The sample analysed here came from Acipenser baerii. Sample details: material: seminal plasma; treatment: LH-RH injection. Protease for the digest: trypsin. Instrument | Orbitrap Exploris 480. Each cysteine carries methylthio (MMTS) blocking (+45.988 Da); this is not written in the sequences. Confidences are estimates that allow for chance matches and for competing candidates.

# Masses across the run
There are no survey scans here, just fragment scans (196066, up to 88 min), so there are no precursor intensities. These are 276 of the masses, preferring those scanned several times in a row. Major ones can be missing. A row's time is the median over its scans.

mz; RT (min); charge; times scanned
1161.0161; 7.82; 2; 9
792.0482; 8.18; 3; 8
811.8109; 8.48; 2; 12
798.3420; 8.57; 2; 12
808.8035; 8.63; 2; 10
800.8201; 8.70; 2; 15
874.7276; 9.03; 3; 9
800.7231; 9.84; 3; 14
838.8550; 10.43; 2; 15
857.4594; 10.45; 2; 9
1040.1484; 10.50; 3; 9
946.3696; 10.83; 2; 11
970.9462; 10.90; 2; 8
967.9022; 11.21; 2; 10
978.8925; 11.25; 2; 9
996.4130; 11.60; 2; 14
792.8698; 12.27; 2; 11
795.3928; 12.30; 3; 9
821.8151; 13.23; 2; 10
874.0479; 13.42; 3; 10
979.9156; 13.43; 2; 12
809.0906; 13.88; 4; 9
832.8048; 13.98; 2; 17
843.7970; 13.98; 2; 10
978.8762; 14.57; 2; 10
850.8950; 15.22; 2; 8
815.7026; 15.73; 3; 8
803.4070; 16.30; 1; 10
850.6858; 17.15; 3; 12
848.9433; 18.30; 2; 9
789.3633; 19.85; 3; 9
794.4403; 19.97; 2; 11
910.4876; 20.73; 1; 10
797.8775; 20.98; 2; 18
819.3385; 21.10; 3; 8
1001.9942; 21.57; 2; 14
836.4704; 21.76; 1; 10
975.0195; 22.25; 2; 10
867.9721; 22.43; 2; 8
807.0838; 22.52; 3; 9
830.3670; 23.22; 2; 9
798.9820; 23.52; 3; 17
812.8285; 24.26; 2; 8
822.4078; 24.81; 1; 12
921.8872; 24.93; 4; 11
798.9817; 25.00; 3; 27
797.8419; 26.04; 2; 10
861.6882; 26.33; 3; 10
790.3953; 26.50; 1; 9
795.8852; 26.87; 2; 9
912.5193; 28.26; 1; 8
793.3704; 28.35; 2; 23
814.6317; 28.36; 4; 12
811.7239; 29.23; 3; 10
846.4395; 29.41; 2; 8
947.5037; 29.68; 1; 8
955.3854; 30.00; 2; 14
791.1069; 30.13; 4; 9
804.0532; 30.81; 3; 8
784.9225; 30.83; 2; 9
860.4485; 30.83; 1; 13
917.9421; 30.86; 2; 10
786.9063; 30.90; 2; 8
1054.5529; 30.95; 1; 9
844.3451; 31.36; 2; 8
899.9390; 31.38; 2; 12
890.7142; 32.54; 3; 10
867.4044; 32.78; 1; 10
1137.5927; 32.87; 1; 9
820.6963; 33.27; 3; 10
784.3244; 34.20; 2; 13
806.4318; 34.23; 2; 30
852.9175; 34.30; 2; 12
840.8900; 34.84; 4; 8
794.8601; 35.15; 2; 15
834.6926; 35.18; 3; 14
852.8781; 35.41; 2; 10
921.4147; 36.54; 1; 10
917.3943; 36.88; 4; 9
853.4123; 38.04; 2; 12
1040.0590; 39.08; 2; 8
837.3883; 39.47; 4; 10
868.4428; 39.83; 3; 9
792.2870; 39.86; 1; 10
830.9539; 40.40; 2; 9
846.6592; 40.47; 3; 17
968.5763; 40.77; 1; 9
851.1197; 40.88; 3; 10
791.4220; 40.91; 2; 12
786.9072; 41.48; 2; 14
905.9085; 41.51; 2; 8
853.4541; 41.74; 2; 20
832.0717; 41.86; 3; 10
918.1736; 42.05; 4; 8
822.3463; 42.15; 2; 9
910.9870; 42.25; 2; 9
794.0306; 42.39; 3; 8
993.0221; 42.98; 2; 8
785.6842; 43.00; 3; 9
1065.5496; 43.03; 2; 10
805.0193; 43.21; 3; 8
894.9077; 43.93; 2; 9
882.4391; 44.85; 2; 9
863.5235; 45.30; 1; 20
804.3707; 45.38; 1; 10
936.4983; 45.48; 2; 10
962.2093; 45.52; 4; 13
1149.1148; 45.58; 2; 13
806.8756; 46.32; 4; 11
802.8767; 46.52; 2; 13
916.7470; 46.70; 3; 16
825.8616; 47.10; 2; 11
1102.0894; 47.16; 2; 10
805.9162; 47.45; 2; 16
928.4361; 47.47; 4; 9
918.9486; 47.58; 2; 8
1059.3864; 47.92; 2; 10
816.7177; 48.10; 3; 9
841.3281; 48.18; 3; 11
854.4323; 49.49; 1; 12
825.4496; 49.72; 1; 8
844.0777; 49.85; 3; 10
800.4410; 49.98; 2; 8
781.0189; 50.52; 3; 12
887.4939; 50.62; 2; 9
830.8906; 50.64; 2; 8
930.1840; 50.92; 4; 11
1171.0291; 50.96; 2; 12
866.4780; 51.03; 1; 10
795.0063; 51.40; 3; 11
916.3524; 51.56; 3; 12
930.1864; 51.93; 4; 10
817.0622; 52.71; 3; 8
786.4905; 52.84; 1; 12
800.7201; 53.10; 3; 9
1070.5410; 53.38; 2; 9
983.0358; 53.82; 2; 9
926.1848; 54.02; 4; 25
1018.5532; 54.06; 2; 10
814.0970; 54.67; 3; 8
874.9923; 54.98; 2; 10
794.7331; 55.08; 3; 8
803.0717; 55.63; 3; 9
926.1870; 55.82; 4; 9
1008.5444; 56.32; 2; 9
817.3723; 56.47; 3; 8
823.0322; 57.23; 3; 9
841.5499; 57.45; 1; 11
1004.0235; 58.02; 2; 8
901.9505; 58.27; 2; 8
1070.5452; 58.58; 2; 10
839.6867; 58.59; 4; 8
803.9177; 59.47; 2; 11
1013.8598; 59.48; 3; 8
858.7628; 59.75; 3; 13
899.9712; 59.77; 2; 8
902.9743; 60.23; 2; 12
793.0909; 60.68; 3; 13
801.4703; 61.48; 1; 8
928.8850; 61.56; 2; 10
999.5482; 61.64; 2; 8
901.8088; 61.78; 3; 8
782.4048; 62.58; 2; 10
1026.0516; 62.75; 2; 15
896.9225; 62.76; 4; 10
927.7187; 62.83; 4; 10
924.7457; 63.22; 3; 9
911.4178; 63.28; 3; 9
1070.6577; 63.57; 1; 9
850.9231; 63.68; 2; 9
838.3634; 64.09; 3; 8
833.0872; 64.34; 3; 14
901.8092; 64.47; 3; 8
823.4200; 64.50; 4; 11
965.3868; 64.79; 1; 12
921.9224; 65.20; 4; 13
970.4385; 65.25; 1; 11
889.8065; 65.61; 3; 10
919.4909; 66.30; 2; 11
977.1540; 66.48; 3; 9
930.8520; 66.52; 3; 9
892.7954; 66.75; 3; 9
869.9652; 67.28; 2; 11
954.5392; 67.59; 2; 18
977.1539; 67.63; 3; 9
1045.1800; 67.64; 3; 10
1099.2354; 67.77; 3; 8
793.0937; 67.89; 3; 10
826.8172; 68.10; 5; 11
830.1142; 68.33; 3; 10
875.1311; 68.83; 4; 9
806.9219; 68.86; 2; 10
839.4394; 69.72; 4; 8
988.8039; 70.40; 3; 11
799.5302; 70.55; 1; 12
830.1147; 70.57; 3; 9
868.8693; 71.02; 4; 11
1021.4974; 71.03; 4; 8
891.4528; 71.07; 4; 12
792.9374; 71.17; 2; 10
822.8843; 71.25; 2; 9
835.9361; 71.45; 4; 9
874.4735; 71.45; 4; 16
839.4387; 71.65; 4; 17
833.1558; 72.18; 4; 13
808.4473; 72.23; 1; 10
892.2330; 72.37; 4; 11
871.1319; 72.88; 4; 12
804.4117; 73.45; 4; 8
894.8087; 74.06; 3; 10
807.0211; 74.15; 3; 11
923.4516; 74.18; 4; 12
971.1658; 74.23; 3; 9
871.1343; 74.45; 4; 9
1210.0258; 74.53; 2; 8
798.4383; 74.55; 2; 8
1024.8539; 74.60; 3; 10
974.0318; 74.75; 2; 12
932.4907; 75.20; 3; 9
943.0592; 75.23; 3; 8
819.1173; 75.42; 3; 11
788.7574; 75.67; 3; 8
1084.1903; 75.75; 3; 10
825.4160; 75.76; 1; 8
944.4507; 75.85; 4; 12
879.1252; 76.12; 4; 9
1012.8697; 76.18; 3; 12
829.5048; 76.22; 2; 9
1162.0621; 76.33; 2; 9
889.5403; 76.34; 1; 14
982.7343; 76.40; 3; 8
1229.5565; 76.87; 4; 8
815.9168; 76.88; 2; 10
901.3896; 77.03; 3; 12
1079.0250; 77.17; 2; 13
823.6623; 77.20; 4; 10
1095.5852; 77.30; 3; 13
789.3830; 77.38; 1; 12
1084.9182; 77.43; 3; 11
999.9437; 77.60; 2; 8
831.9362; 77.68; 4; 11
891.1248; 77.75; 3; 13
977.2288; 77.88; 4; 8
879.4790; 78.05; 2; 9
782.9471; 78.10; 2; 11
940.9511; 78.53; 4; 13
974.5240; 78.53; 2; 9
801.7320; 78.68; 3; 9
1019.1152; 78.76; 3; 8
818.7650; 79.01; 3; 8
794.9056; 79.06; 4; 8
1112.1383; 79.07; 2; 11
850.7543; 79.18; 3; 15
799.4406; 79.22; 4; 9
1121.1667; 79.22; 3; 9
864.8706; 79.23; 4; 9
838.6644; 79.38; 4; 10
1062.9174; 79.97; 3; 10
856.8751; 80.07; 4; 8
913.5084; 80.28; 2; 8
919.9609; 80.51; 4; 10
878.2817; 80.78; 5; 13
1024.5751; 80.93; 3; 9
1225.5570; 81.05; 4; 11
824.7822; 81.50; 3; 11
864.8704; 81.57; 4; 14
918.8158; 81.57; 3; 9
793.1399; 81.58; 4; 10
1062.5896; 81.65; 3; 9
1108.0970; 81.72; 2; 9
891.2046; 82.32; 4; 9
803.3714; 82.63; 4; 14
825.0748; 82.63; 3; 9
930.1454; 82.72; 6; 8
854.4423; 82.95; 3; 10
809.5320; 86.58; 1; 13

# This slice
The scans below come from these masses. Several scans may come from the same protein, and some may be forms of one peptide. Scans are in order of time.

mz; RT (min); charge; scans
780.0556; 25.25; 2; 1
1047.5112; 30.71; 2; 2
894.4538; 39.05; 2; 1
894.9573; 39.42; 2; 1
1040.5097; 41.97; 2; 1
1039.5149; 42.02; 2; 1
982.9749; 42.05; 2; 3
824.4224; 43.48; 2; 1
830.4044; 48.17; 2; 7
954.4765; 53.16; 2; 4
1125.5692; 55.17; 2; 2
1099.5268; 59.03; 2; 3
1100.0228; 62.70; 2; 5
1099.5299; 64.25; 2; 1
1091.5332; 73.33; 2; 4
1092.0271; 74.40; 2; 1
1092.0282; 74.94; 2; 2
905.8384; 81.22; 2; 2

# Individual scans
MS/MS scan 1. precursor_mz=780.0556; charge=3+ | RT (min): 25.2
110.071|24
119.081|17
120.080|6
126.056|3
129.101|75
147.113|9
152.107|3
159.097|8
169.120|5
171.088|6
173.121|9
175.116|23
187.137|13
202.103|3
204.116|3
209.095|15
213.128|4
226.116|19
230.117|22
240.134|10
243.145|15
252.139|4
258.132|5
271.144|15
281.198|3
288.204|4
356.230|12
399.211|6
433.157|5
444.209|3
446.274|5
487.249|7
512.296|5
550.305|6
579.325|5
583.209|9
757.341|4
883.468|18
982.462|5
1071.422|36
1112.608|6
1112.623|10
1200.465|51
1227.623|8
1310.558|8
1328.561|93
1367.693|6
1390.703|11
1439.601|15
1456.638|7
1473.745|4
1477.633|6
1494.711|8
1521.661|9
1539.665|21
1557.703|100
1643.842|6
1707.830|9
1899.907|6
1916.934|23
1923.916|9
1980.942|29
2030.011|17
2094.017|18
Matched peaks: 1980.942 -> y17 | 110.071 -> imm H | 1916.934 -> y17-CH4SO | 175.116 -> y1 | 226.116 -> b2-NH3 | 883.468 -> y7 | 2094.017 -> y18 | 2030.011 -> y18-CH4SO | 243.145 -> b2 | 356.230 -> b3 | 1390.703 -> y11 | 1707.830 -> y14 | 1923.916 -> y16 | 1227.623 -> y10 | 1112.608 -> y9 | 1643.842 -> y14-CH4SO | 399.211 -> y3 | 512.296 -> y4 | 982.462 -> y17-NH3 2+ | 1473.745 -> y12-CH4SO
Top candidate: NKIGTDGLM(+15.99)YDTKEEILSHR via the M+2 peak (firm, 99%)

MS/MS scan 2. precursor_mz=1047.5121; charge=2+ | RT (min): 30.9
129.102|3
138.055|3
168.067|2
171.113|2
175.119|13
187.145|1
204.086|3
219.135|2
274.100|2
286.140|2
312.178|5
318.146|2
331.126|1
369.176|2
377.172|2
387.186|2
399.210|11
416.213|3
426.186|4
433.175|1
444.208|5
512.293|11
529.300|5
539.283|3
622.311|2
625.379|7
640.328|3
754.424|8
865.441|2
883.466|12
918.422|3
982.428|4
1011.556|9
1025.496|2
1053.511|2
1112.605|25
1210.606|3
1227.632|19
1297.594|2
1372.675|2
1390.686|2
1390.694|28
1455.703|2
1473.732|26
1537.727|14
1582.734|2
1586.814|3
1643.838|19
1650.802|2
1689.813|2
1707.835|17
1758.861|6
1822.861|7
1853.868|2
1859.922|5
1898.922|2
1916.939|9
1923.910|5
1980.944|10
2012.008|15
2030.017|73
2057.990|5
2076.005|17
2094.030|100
Matched peaks: 1390.694 -> y11 | 1473.732 -> y12-CH4SO | 1112.605 -> y9 | 1227.632 -> y10 | 1643.838 -> y14-CH4SO | 1707.835 -> y14 | 1537.727 -> y12 | 175.119 -> y1 | 883.466 -> y7 | 399.210 -> y3 | 512.293 -> y4 | 1980.944 -> y17 | 1011.556 -> y8 | 1916.939 -> y17-CH4SO | 754.424 -> y6 | 625.379 -> y5 | 1822.861 -> y15 | 1758.861 -> y15-CH4SO | 1859.922 -> y16-CH4SO | 1923.910 -> y16 | 444.208 -> b5 | 312.178 -> y2 | 982.428 -> b9 | 416.213 -> a5 | 918.422 -> b9-CH4SO | 539.283 -> b6-H2O | 640.328 -> b7-CH4SO | 1210.606 -> y10-NH3 | 1586.814 -> y13-CH4SO | 1689.813 -> y14-H2O | 369.176 -> b4-H2O | 1650.802 -> y13 | 1372.675 -> y11-H2O | 171.113 -> b2 | 1582.734 -> b14 | 318.146 -> GLM(+15.99) internal | 286.140 -> DGL internal | 387.186 -> b4 | 865.441 -> y7-H2O | 433.175 -> DGLM(+15.99) internal | 331.126 -> GTDG internal
Top candidate: IGTDGLM(+15.99)YDTKEEILSHR (firm, 99%)

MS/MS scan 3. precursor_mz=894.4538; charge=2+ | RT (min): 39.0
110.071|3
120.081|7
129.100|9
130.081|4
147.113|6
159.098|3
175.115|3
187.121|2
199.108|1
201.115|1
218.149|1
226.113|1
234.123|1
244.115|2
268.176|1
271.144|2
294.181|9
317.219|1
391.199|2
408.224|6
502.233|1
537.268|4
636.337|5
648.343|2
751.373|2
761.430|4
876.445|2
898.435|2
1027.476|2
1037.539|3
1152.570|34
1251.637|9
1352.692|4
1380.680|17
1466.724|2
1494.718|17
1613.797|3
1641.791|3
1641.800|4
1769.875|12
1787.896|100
Matched peaks: 1787.896 -> precursor | 1152.570 -> b9 | 1380.680 -> b11 | 1494.718 -> b12 | 1251.637 -> b10 | 294.181 -> y2 | 120.081 -> imm F | 147.113 -> y1 | 408.224 -> y3 | 636.337 -> y5 | 1352.692 -> a11 | 537.268 -> y4 | 761.430 -> b6 | 1613.797 -> a13 | 1641.791 -> b13 | 1037.539 -> b8 | 898.435 -> y7 | 391.199 -> y3-NH3 | 1466.724 -> a12 | 648.343 -> b5 | 1027.476 -> y8 | 268.176 -> b2-NH3
Top candidate: KRYEAIEFDVENFK (firm, 99%)

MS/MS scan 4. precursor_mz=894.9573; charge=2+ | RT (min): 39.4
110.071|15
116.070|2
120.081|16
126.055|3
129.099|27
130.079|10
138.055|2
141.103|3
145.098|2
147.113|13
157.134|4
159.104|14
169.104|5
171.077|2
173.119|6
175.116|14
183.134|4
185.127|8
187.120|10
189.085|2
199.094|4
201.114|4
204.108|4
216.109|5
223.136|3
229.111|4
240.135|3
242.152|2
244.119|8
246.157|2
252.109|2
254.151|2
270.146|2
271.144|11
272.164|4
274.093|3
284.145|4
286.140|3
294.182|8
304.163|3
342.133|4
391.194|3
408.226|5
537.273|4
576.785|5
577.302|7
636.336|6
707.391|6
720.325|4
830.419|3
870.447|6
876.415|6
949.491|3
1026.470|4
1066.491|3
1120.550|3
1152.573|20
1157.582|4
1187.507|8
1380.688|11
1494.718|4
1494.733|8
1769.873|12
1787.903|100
Matched peaks: 1787.903 -> precursor | 1152.573 -> b9 | 120.081 -> imm F | 147.113 -> y1 | 1380.688 -> b11 | 294.182 -> y2 | 577.302 -> b4 | 636.336 -> y5 | 576.785 -> b9 2+ | 408.226 -> y3 | 1494.718 -> b12 | 537.273 -> y4 | 391.194 -> y3-NH3 | 830.419 -> y13 2+
Top candidate: KRYEAIEFDVENFK via the M+1 peak (firm, 99%)

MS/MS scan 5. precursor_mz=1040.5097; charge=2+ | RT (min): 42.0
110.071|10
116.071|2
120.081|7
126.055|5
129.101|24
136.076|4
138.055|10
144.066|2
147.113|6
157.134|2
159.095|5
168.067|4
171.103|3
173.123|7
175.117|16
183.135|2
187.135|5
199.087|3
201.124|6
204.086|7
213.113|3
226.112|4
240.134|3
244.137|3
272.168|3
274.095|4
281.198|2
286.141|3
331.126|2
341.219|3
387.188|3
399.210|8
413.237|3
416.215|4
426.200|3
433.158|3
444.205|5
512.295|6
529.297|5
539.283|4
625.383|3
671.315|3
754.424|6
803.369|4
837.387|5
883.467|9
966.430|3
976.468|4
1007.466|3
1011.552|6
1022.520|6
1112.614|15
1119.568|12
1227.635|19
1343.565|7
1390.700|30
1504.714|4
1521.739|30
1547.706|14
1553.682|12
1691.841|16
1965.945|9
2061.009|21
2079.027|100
Matched peaks: 1521.739 -> y12 | 1390.700 -> y11 | 1227.635 -> y10 | 175.117 -> y1 | 1691.841 -> y14 | 1112.614 -> y9 | 110.071 -> imm H | 883.467 -> y7 | 399.210 -> y3 | 754.424 -> y6 | 512.295 -> y4 | 1011.552 -> y8 | 444.205 -> b5 | 136.076 -> imm Y | 416.215 -> a5 | 539.283 -> b6-H2O | 1504.714 -> y12-NH3 | 426.200 -> b5-H2O | 625.383 -> y5 | 387.188 -> b4 | 966.430 -> b9 | 286.141 -> DGL internal | 331.126 -> GTDG internal
Top candidate: IGTDGLMYDTKEEILSHR via the M+2 peak (firm, 99%)

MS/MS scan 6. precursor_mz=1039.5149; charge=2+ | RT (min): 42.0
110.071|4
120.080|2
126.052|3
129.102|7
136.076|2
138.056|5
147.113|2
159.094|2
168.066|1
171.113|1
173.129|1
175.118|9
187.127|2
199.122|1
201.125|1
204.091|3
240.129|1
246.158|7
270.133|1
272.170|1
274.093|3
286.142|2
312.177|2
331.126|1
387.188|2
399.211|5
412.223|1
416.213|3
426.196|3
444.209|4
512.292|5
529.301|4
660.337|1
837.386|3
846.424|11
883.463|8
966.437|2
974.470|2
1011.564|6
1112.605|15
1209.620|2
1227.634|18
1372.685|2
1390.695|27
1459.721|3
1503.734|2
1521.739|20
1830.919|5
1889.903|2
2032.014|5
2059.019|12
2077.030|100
Against scan 2, the neutral mass is about 15.99 Da lighter. Shared peaks include that scan's y2, y3, y4, y7, y8, y9, y10 and y11. Moved by the same mass: that scan's y12 to 1521.739.
Matched peaks: 1390.695 -> y11 | 1521.739 -> y12 | 1227.634 -> y10 | 1112.605 -> y9 | 846.424 -> y14 2+ | 175.118 -> y1 | 883.463 -> y7 | 1011.564 -> y8 | 512.292 -> y4 | 399.211 -> y3 | 444.209 -> b5 | 110.071 -> imm H | 416.213 -> a5 | 426.196 -> b5-H2O | 312.177 -> y2 | 1209.620 -> y10-H2O | 286.142 -> DGL internal | 1372.685 -> y11-H2O | 1503.734 -> y12-H2O | 1889.903 -> y16-H2O | 387.188 -> b4 | 136.076 -> imm Y | 201.125 -> LS internal | 331.126 -> GTDG internal | 171.113 -> b2 | 173.129 -> LS-CO internal
Top candidate: IGTDGLMYDTKEEILSHR (firm, 99%)

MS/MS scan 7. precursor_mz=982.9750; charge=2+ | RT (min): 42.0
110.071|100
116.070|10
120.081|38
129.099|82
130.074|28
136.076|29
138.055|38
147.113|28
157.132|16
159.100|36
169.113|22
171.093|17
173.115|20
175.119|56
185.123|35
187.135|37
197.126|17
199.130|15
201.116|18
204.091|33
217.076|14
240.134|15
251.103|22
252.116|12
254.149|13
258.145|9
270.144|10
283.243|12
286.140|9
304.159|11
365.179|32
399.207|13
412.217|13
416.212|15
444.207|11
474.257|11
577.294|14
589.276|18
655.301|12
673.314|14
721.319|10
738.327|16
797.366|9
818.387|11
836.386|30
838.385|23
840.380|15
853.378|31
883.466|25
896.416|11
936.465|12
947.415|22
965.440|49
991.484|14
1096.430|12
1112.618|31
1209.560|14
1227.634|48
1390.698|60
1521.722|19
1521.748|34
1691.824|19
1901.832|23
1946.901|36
Compared with scan 6, this peptide measures about 113.08 Da lighter. Shared peaks include scan 6's y1, y3, y7, y9, y10, y11 and y12.
Matched peaks: 110.071 -> imm H | 1390.698 -> y11 | 175.119 -> y1 | 1227.634 -> y10 | 1521.748 -> y12 | 1112.618 -> y9 | 136.076 -> imm Y | 883.466 -> y7 | 1691.824 -> y14 | 738.327 -> b7 | 416.212 -> a5 | 399.207 -> y3 | 444.207 -> b5 | 818.387 -> b15-H2O 2+ | 286.140 -> DGL internal
Top candidate: GTDGLMYDTKEEILSHR (firm, 99%)

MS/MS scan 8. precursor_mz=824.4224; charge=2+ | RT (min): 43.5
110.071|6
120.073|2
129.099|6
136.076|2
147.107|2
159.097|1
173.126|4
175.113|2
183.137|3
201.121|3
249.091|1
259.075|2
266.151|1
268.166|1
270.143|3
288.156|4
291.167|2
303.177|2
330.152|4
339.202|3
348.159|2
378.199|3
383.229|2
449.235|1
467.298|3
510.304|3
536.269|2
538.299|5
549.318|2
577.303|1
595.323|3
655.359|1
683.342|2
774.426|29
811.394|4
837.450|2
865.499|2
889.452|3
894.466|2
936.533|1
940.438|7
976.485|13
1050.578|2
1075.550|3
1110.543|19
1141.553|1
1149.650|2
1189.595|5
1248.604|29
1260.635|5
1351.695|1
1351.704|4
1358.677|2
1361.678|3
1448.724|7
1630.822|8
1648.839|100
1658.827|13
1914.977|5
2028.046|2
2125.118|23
Matched peaks: 1110.543 -> y12 | 940.438 -> y10 | 110.071 -> imm H | 538.299 -> b5 | 811.394 -> y9 | 173.126 -> a2 | 288.156 -> b3 | 201.121 -> b2 | 510.304 -> a5 | 378.199 -> y4 | 595.323 -> b6 | 270.143 -> b3-H2O | 837.450 -> b8 | 683.342 -> y7 | 894.466 -> b9 | 536.269 -> y6 | 383.229 -> b4-H2O | 291.167 -> y3 | 577.303 -> b6-H2O | 449.235 -> y5
Top candidate: SLSIHGIEGAFSASGSK (firm, 99%)

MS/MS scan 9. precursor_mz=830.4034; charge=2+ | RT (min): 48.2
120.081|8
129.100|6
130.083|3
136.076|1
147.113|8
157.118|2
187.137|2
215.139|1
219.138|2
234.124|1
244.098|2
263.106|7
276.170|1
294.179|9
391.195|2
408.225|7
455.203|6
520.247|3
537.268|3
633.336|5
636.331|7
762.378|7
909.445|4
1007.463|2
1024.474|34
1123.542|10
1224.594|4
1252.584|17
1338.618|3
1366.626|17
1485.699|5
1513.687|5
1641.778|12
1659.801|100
Against scan 3, the neutral mass is about 128.10 Da lighter. The peaks in common include scan 3's y1, y2, y3, y4 and y5. Moved by the same mass: scan 3's b5 to 520.247 (b4 here), b6 to 633.336 (b5 here), b8 to 909.445 (b7 here), b9 to 1024.474 (b8 here), b10 to 1123.542 (b9 here).
Matched peaks: 1659.801 -> precursor | 1024.474 -> b8 | 1366.626 -> b11 | 1252.584 -> b10 | 1123.542 -> b9 | 294.179 -> y2 | 120.081 -> imm F | 147.113 -> y1 | 762.378 -> b6 | 636.331 -> y5 | 408.225 -> y3 | 1485.699 -> y12-H2O | 633.336 -> b5 | 1513.687 -> b12 | 909.445 -> b7 | 1224.594 -> a10 | 537.268 -> y4 | 520.247 -> b4 | 391.195 -> y3-NH3 | 136.076 -> imm Y | 276.170 -> y2-H2O
Top candidate: RYEAIEFDVENFK (firm, 99%)

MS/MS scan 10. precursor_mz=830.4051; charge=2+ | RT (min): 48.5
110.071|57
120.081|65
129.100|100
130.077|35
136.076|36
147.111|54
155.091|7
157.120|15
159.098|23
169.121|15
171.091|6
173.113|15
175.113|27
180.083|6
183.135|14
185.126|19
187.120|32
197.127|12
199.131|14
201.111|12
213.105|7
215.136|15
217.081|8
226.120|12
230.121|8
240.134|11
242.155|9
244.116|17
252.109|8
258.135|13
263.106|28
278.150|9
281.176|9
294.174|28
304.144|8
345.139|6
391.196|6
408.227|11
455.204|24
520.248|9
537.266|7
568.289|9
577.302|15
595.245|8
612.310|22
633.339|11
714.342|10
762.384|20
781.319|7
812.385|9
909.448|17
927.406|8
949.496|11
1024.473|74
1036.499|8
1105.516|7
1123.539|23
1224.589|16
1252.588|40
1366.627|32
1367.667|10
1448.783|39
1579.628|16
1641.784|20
The same precursor as scan 9 and at about the same time. The peaks in common include that scan's b7, b8, b9, b10, b11, y1, y3 and y4.
Matched peaks: 1024.473 -> b8 | 120.081 -> imm F | 147.111 -> y1 | 1252.588 -> b10 | 136.076 -> imm Y | 1366.627 -> b11 | 1123.539 -> b9 | 762.384 -> b6 | 909.448 -> b7 | 1224.589 -> a10 | 408.227 -> y3 | 633.339 -> b5 | 520.248 -> b4 | 1105.516 -> b9-H2O | 537.266 -> y4 | 391.196 -> y3-NH3
Top candidate: RYEAIEFDVENFK (firm, 99%)

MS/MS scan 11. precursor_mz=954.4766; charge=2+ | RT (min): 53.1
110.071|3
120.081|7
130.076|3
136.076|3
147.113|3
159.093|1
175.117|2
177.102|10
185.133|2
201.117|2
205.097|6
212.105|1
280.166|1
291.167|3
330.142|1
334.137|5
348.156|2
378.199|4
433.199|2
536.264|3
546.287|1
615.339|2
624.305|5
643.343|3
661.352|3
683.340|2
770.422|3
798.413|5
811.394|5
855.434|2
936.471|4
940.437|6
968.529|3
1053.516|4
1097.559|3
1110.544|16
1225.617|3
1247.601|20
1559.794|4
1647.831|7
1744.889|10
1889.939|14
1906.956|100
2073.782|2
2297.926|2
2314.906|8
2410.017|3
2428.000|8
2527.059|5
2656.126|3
Compared with scan 8, the neutral mass is about 260.11 Da heavier. Recurring here: scan 8's y3, y4, y6, y7, y9, y10 and y12. Moved by the same mass: that scan's b5 to 798.413 (b7 here), b6 to 855.434 (b8 here), b8 to 1097.559 (b10 here).
Matched peaks: 1247.601 -> y13 | 1110.544 -> y12 | 1744.889 -> y18 | 1647.831 -> y17 | 120.081 -> imm F | 940.437 -> y10 | 798.413 -> b7 | 624.305 -> y13 2+ | 811.394 -> y9 | 378.199 -> y4 | 1053.516 -> y11 | 136.076 -> imm Y | 147.113 -> y1 | 536.264 -> y6 | 968.529 -> b9 | 1225.617 -> b12 | 643.343 -> b6-H2O | 1097.559 -> b10 | 770.422 -> a7 | 291.167 -> y3 | 110.071 -> imm H | 661.352 -> b6 | 683.340 -> y7 | 348.156 -> b3 | 855.434 -> b8 | 330.142 -> b3-H2O
Top candidate: YPSLSIHGIEGAFSASGSK (firm, 99%)

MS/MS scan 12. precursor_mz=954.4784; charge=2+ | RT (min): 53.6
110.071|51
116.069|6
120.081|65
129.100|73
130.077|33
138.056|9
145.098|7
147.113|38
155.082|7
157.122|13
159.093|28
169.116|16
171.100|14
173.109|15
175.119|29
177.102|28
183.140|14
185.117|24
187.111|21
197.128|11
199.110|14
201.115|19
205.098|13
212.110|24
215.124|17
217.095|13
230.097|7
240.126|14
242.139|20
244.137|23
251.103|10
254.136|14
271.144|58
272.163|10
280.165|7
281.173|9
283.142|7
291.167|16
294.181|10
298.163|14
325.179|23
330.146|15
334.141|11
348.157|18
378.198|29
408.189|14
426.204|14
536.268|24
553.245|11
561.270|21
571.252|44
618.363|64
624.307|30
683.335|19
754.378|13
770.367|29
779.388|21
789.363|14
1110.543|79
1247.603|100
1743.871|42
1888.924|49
The same precursor as scan 11 and at about the same time. Shared peaks include that scan's y1, y3, y4, y6, y7, y12, y13 and y13 2+.
Matched peaks: 1247.603 -> y13 | 1110.543 -> y12 | 120.081 -> imm F | 110.071 -> imm H | 147.113 -> y1 | 624.307 -> y13 2+ | 378.198 -> y4 | 536.268 -> y6 | 683.335 -> y7 | 348.157 -> b3 | 291.167 -> y3 | 330.146 -> b3-H2O | 754.378 -> y8
Top candidate: YPSLSIHGIEGAFSASGSK (firm, 98%)

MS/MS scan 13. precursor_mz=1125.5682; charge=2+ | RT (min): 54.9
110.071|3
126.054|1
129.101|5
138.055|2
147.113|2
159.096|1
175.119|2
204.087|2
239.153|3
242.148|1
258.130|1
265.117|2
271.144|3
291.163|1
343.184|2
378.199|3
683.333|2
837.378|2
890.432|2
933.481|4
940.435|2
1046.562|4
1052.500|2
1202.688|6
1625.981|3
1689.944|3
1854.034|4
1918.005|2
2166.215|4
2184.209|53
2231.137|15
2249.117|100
Compared with scan 12, this peptide measures about 342.18 Da heavier. The peaks in common include that scan's y1, y3, y4 and y7.
Matched peaks: 129.101 -> y1-H2O | 378.199 -> y4 | 110.071 -> imm H | 940.435 -> y10 | 1052.500 -> b20 2+ | 683.333 -> y7 | 147.113 -> y1 | 343.184 -> b2 | 291.163 -> y3
Top candidate: WRYPSLSIHGIEGAFSASGSK (good, 90%)

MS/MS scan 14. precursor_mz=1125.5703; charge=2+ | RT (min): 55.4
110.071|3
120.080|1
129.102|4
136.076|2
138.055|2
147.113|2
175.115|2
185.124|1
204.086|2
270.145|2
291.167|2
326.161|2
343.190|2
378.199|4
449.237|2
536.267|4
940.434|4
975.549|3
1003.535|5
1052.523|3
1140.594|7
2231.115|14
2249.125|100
The same precursor as scan 13 and at about the same time. Shared peaks include scan 13's b2, b20 2+, y1, y3, y4 and y10.
Matched peaks: 1140.594 -> b9 | 1003.535 -> b8 | 940.434 -> y10 | 129.102 -> y1-H2O | 536.267 -> y6 | 378.199 -> y4 | 975.549 -> a8 | 1052.523 -> b20 2+ | 110.071 -> imm H | 449.237 -> y5 | 147.113 -> y1 | 291.167 -> y3 | 343.190 -> b2 | 136.076 -> imm Y | 326.161 -> b2-NH3 | 120.080 -> imm F
Top candidate: WRYPSLSIHGIEGAFSASGSK (good, 90%)

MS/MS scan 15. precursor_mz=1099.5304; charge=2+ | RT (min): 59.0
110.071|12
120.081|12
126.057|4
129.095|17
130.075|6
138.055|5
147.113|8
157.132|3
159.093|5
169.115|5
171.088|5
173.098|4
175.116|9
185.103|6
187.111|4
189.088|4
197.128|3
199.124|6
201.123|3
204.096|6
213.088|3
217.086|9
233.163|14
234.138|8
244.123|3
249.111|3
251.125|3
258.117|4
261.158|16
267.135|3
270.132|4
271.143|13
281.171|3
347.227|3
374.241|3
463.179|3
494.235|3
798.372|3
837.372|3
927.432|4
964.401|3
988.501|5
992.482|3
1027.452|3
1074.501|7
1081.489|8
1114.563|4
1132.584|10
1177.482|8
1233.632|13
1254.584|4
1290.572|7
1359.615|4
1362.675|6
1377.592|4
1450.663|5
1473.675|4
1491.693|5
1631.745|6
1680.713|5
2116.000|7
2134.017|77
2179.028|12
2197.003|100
Matched peaks: 261.158 -> b2 | 233.163 -> a2 | 1233.632 -> y12 | 120.081 -> imm F | 1132.584 -> y11 | 147.113 -> y1 | 1362.675 -> y13 | 1491.693 -> y14 | 1114.563 -> y11-H2O | 347.227 -> y3 | 374.241 -> b3
Top candidate: FIIEGM(+15.99)EETGSNGLDELISK (good, 90%)

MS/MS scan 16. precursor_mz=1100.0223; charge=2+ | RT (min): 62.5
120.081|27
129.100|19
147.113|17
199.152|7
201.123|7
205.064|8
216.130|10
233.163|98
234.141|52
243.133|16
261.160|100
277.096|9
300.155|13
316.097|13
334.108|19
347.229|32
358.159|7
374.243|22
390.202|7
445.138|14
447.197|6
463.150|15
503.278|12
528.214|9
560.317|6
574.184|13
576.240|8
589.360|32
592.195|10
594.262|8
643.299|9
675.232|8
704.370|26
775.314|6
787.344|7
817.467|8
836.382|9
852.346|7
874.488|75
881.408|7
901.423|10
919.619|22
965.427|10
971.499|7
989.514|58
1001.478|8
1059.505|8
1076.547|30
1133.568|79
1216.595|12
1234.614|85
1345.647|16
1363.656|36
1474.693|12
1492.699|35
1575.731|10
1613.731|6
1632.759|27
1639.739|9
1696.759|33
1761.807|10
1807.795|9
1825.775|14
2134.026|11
Against scan 15, this peptide measures about 0.98 Da heavier. Recurring here: that scan's b2, b3, y1 and y3. Shifted by that mass: scan 15's y11 to 1133.568, y12 to 1234.614, y13 to 1363.656, y14 to 1492.699.
Matched peaks: 261.160 -> b2 | 233.163 -> a2 | 1234.614 -> y12 | 1133.568 -> y11 | 874.488 -> y8 | 989.514 -> y9 | 1363.656 -> y13 | 1492.699 -> y14 | 1696.759 -> y16 | 589.360 -> y5 | 347.229 -> y3 | 1076.547 -> y10 | 120.081 -> imm F | 1632.759 -> y16-CH4SO | 374.243 -> b3 | 334.108 -> EGM(+15.99) internal | 147.113 -> y1 | 243.133 -> IE internal | 1345.647 -> y13-H2O | 463.150 -> EGM(+15.99)E internal | 316.097 -> EGM(+15.99)-H2O internal | 300.155 -> IEG internal | 1216.595 -> y12-H2O | 1474.693 -> y14-H2O | 1761.807 -> y17-CH4SO | 965.427 -> b8 | 1575.731 -> y15-CH4SO | 1639.739 -> y15 | 1807.795 -> y17-H2O | 836.382 -> b7 | 817.467 -> y7 | 205.064 -> GM(+15.99) internal | 1059.505 -> b10-CH4SO | 358.159 -> LDE internal | 201.123 -> IS internal | 971.499 -> y9-H2O
Top candidate: FIIEGM(+15.99)EETGSN(+0.98)GLDELISK (firm, 99%)

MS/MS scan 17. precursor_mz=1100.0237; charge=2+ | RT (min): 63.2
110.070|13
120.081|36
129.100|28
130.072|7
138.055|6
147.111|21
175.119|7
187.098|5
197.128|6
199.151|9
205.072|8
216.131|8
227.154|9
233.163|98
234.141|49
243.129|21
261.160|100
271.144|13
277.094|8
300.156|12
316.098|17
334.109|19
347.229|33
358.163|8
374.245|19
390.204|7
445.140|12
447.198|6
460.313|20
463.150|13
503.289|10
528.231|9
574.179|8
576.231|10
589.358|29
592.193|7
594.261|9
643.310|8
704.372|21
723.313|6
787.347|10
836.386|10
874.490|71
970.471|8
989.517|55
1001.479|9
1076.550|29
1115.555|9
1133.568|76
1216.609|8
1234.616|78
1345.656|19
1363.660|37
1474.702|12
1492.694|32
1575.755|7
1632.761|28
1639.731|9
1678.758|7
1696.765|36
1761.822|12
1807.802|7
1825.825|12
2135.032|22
The same precursor as scan 16. The peaks in common include that scan's y9, y10, y11, y12, y13, y14, y15 and y16.
Matched peaks: 261.160 -> b2 | 233.163 -> a2 | 1234.616 -> y12 | 1133.568 -> y11 | 874.490 -> y8 | 989.517 -> y9 | 234.141 -> y2 | 1363.660 -> y13 | 120.081 -> imm F | 1696.765 -> y16 | 347.229 -> y3 | 1492.694 -> y14 | 589.358 -> y5 | 1076.550 -> y10 | 1632.761 -> y16-CH4SO | 704.372 -> y6 | 147.111 -> y1 | 460.313 -> y4 | 374.245 -> b3 | 334.109 -> EGM(+15.99) internal | 1345.656 -> y13-H2O | 316.098 -> EGM(+15.99)-H2O internal | 463.150 -> EGM(+15.99)E internal | 300.156 -> IEG internal | 1474.702 -> y14-H2O | 1825.825 -> y17 | 503.289 -> b4 | 836.386 -> b7 | 1639.731 -> y15 | 1115.555 -> y11-H2O | 358.163 -> LDE internal | 1216.609 -> y12-H2O | 216.131 -> y2-H2O | 1678.758 -> y16-H2O | 1807.802 -> y17-H2O
Top candidate: FIIEGM(+15.99)EETGSN(+0.98)GLDELISK (firm, 99%)

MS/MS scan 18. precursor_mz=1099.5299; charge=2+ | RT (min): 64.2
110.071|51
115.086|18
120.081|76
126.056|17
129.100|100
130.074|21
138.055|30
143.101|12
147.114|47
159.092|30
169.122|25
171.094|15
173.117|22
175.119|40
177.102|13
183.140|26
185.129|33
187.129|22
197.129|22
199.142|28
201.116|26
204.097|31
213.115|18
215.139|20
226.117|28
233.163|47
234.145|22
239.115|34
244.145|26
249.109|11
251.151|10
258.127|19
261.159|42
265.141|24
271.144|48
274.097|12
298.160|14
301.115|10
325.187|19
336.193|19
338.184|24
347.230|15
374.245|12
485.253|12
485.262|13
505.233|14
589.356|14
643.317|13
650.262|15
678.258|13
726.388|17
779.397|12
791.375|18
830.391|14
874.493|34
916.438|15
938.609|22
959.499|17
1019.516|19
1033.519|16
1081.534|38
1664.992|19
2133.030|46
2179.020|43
The same precursor as scan 15, but 5 min later. Recurring here: that scan's b2, b3, y1 and y3.
Matched peaks: 120.081 -> imm F | 147.114 -> y1 | 233.163 -> a2 | 261.159 -> b2 | 874.493 -> y8 | 234.145 -> y2 | 347.230 -> y3 | 589.356 -> y5 | 374.245 -> b3
Top candidate: FIIEGM(+15.99)EETGSNGLDELISK (good, 90%)

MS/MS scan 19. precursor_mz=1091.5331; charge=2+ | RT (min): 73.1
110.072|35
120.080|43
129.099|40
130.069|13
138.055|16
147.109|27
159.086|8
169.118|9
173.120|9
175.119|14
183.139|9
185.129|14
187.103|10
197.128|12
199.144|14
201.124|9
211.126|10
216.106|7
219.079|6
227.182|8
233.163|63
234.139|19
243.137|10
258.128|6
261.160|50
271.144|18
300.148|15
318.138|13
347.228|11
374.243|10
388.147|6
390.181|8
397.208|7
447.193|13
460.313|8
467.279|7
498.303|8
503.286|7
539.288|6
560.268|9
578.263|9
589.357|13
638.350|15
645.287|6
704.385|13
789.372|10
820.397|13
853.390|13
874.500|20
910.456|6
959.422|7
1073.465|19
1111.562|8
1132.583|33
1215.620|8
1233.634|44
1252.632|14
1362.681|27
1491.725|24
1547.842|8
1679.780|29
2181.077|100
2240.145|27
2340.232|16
Against scan 18, this peptide measures about 15.99 Da lighter. The peaks in common include scan 18's b2, b3, y3, y5 and y8.
Matched peaks: 233.163 -> a2 | 261.160 -> b2 | 1233.634 -> y12 | 120.080 -> imm F | 1132.583 -> y11 | 1679.780 -> y16 | 1362.681 -> y13 | 1491.725 -> y14 | 874.500 -> y8 | 704.385 -> y6 | 820.397 -> b7 | 589.357 -> y5 | 347.228 -> y3 | 374.243 -> b3 | 460.313 -> y4 | 1215.620 -> y12-H2O | 503.286 -> b4
Top candidate: FIIEGMEETGSNGLDELISK (firm, 99%)

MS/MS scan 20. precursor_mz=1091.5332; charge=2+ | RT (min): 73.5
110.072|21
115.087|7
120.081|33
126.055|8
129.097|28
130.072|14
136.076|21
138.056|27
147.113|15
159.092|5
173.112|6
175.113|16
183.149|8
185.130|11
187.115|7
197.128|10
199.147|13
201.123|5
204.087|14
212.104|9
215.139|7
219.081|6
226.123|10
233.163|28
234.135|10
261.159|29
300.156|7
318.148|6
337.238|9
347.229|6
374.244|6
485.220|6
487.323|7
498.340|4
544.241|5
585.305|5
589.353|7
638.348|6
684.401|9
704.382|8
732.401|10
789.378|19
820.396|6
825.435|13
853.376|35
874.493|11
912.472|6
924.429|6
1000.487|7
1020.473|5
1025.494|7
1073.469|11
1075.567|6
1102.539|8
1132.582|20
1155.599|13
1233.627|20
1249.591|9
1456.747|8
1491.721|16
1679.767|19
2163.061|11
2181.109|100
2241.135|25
The same precursor as scan 19 and at about the same time. Recurring here: that scan's y3, y5, y6, y8, y11, y12, y14 and y16.
Matched peaks: 120.081 -> imm F | 261.159 -> b2 | 233.163 -> a2 | 1233.627 -> y12 | 1132.582 -> y11 | 1679.767 -> y16 | 1491.721 -> y14 | 147.113 -> y1 | 874.493 -> y8 | 704.382 -> y6 | 589.353 -> y5 | 300.156 -> IEG internal | 374.244 -> b3 | 1075.567 -> y10 | 347.229 -> y3 | 820.396 -> b7
Top candidate: FIIEGMEETGSNGLDELISK (firm, 99%)

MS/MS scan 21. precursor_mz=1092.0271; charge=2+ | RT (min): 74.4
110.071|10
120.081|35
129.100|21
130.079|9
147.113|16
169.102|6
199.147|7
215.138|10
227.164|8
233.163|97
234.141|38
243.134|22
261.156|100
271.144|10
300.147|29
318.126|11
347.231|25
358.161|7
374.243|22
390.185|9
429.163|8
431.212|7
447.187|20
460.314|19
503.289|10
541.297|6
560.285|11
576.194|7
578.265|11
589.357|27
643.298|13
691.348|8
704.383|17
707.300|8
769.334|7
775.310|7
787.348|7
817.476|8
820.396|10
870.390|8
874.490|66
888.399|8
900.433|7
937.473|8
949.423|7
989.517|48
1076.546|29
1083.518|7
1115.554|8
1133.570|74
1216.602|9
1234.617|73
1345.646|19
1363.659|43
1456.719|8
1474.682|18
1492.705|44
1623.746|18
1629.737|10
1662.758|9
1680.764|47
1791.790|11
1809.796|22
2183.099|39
Against scan 20, this peptide measures about 0.99 Da heavier. Recurring here: that scan's b2, b3, b7, y1, y3, y5, y6 and y8. Shifted by that mass: that scan's y10 to 1076.546, y11 to 1133.570, y12 to 1234.617, y14 to 1492.705, y16 to 1680.764.
Matched peaks: 261.156 -> b2 | 233.163 -> a2 | 1133.570 -> y11 | 1234.617 -> y12 | 874.490 -> y8 | 989.517 -> y9 | 1680.764 -> y16 | 1492.705 -> y14 | 1363.659 -> y13 | 120.081 -> imm F | 1076.546 -> y10 | 589.357 -> y5 | 347.231 -> y3 | 374.243 -> b3 | 1809.796 -> y17 | 243.134 -> IE internal | 460.314 -> y4 | 1345.646 -> y13-H2O | 1474.682 -> y14-H2O | 1623.746 -> y15 | 704.383 -> y6 | 147.113 -> y1 | 1791.790 -> y17-H2O | 215.138 -> IE-CO internal | 503.289 -> b4 | 820.396 -> b7 | 1662.758 -> y16-H2O | 1216.602 -> y12-H2O | 817.476 -> y7 | 1115.554 -> y11-H2O | 691.348 -> b6 | 1083.518 -> precursor-NH3 2+ | 358.161 -> LDE internal | 949.423 -> b8
Top candidate: FIIEGMEETGSN(+0.98)GLDELISK (firm, 99%)

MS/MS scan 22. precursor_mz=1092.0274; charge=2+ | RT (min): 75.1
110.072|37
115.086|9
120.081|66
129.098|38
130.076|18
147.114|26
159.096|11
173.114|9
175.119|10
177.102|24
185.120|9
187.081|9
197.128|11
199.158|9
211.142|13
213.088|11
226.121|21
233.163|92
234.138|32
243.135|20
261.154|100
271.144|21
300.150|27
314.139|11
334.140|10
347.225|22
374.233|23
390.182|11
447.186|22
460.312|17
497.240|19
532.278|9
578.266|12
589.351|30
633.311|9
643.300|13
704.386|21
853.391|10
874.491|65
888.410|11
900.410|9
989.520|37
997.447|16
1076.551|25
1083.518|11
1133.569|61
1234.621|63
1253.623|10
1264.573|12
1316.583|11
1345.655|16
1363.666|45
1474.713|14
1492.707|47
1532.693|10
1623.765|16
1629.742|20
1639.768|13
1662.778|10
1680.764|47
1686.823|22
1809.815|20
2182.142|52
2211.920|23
Same precursor as scan 21. Shared peaks include that scan's y10, y11, y12, y13, y14, y15, y16 and y17.
Matched peaks: 233.163 -> a2 | 120.081 -> imm F | 874.491 -> y8 | 1234.621 -> y12 | 1133.569 -> y11 | 1492.707 -> y14 | 1680.764 -> y16 | 1363.666 -> y13 | 989.520 -> y9 | 589.351 -> y5 | 147.114 -> y1 | 1076.551 -> y10 | 347.225 -> y3 | 704.386 -> y6 | 243.135 -> IE internal | 1809.815 -> y17 | 460.312 -> y4 | 1623.765 -> y15 | 1345.655 -> y13-H2O | 1474.713 -> y14-H2O | 1083.518 -> precursor-NH3 2+ | 1662.778 -> y16-H2O
Top candidate: FIIEGMEETGSN(+0.98)GLDELISK (firm, 99%)

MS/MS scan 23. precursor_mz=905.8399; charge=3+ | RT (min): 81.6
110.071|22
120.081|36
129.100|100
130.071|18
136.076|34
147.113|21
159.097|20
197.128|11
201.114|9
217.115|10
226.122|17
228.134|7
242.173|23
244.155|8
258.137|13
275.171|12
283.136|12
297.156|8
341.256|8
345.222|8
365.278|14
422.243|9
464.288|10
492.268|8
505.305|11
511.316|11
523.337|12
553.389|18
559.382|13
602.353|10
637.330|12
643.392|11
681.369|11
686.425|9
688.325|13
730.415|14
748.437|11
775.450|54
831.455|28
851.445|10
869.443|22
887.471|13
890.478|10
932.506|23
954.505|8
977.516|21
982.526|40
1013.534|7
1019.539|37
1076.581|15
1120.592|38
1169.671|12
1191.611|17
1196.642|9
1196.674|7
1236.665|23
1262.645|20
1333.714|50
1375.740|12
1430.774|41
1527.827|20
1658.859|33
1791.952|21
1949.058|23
Matched peaks: 775.450 -> y7 | 136.076 -> imm Y | 1658.859 -> y15 | 1236.665 -> y23 2+ | 977.516 -> y9 | 1262.645 -> y12 | 1191.611 -> y11 | 1076.581 -> y10 | 1375.740 -> y13 | 890.478 -> y8 | 464.288 -> b9 2+ | 686.425 -> b6 | 341.256 -> b3 | 228.134 -> VAG internal
Top candidate: LKVTMIIGAKPWLADVSDPLYVAGR via the M+2 peak (firm, 99%)

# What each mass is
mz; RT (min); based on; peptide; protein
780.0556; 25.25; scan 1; NKIGTDGLM(+15.99)YDTKEEILSHR via the M+2 peak; Cytosolic non-specific dipeptidase (A0A444UEK5)
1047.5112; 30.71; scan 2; IGTDGLM(+15.99)YDTKEEILSHR; Cytosolic non-specific dipeptidase (A0A444UEK5)
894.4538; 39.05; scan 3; KRYEAIEFDVENFK; Cytosolic non-specific dipeptidase (A0A444UEK5)
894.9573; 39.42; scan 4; KRYEAIEFDVENFK via the M+1 peak; Cytosolic non-specific dipeptidase (A0A444UEK5)
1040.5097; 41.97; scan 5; IGTDGLMYDTKEEILSHR via the M+2 peak; Cytosolic non-specific dipeptidase (A0A444UEK5)
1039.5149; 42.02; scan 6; IGTDGLMYDTKEEILSHR; Cytosolic non-specific dipeptidase (A0A444UEK5)
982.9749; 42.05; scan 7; GTDGLMYDTKEEILSHR; Cytosolic non-specific dipeptidase (A0A444UEK5)
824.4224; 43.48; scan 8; SLSIHGIEGAFSASGSK; Cytosolic non-specific dipeptidase (A0A444UEK5)
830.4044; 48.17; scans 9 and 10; RYEAIEFDVENFK; Cytosolic non-specific dipeptidase (A0A444UEK5)
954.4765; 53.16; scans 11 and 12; YPSLSIHGIEGAFSASGSK; Cytosolic non-specific dipeptidase (A0A444UEK5)
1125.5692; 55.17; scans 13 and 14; WRYPSLSIHGIEGAFSASGSK; Cytosolic non-specific dipeptidase (A0A444UEK5)
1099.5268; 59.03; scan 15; FIIEGM(+15.99)EETGSNGLDELISK; Cytosolic non-specific dipeptidase (A0A444UEK5)
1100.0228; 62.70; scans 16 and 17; FIIEGM(+15.99)EETGSN(+0.98)GLDELISK; Cytosolic non-specific dipeptidase (A0A444UEK5)
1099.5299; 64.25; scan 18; FIIEGM(+15.99)EETGSNGLDELISK; Cytosolic non-specific dipeptidase (A0A444UEK5)
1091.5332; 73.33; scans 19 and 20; FIIEGMEETGSNGLDELISK; Cytosolic non-specific dipeptidase (A0A444UEK5)
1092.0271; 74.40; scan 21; FIIEGMEETGSN(+0.98)GLDELISK; Cytosolic non-specific dipeptidase (A0A444UEK5)
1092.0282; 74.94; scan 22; FIIEGMEETGSN(+0.98)GLDELISK; Cytosolic non-specific dipeptidase (A0A444UEK5)
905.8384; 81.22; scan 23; LKVTMIIGAKPWLADVSDPLYVAGR via the M+2 peak; Cytosolic non-specific dipeptidase (A0A444UEK5)

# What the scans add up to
- Scans 1, 2, 3, 4, 5, 6, 7, 8, 9, 10, 11, 12, 13, 14, 15, 16, 17, 18, 19, 20, 21, 22 and 23: 10 peptides of Cytosolic non-specific dipeptidase (EOD39_5334, A0A444UEK5, Acipenser ruthenus). These scans cover residues 990-1009, 1104-1158 and 1203-1227 of its 1305 residues.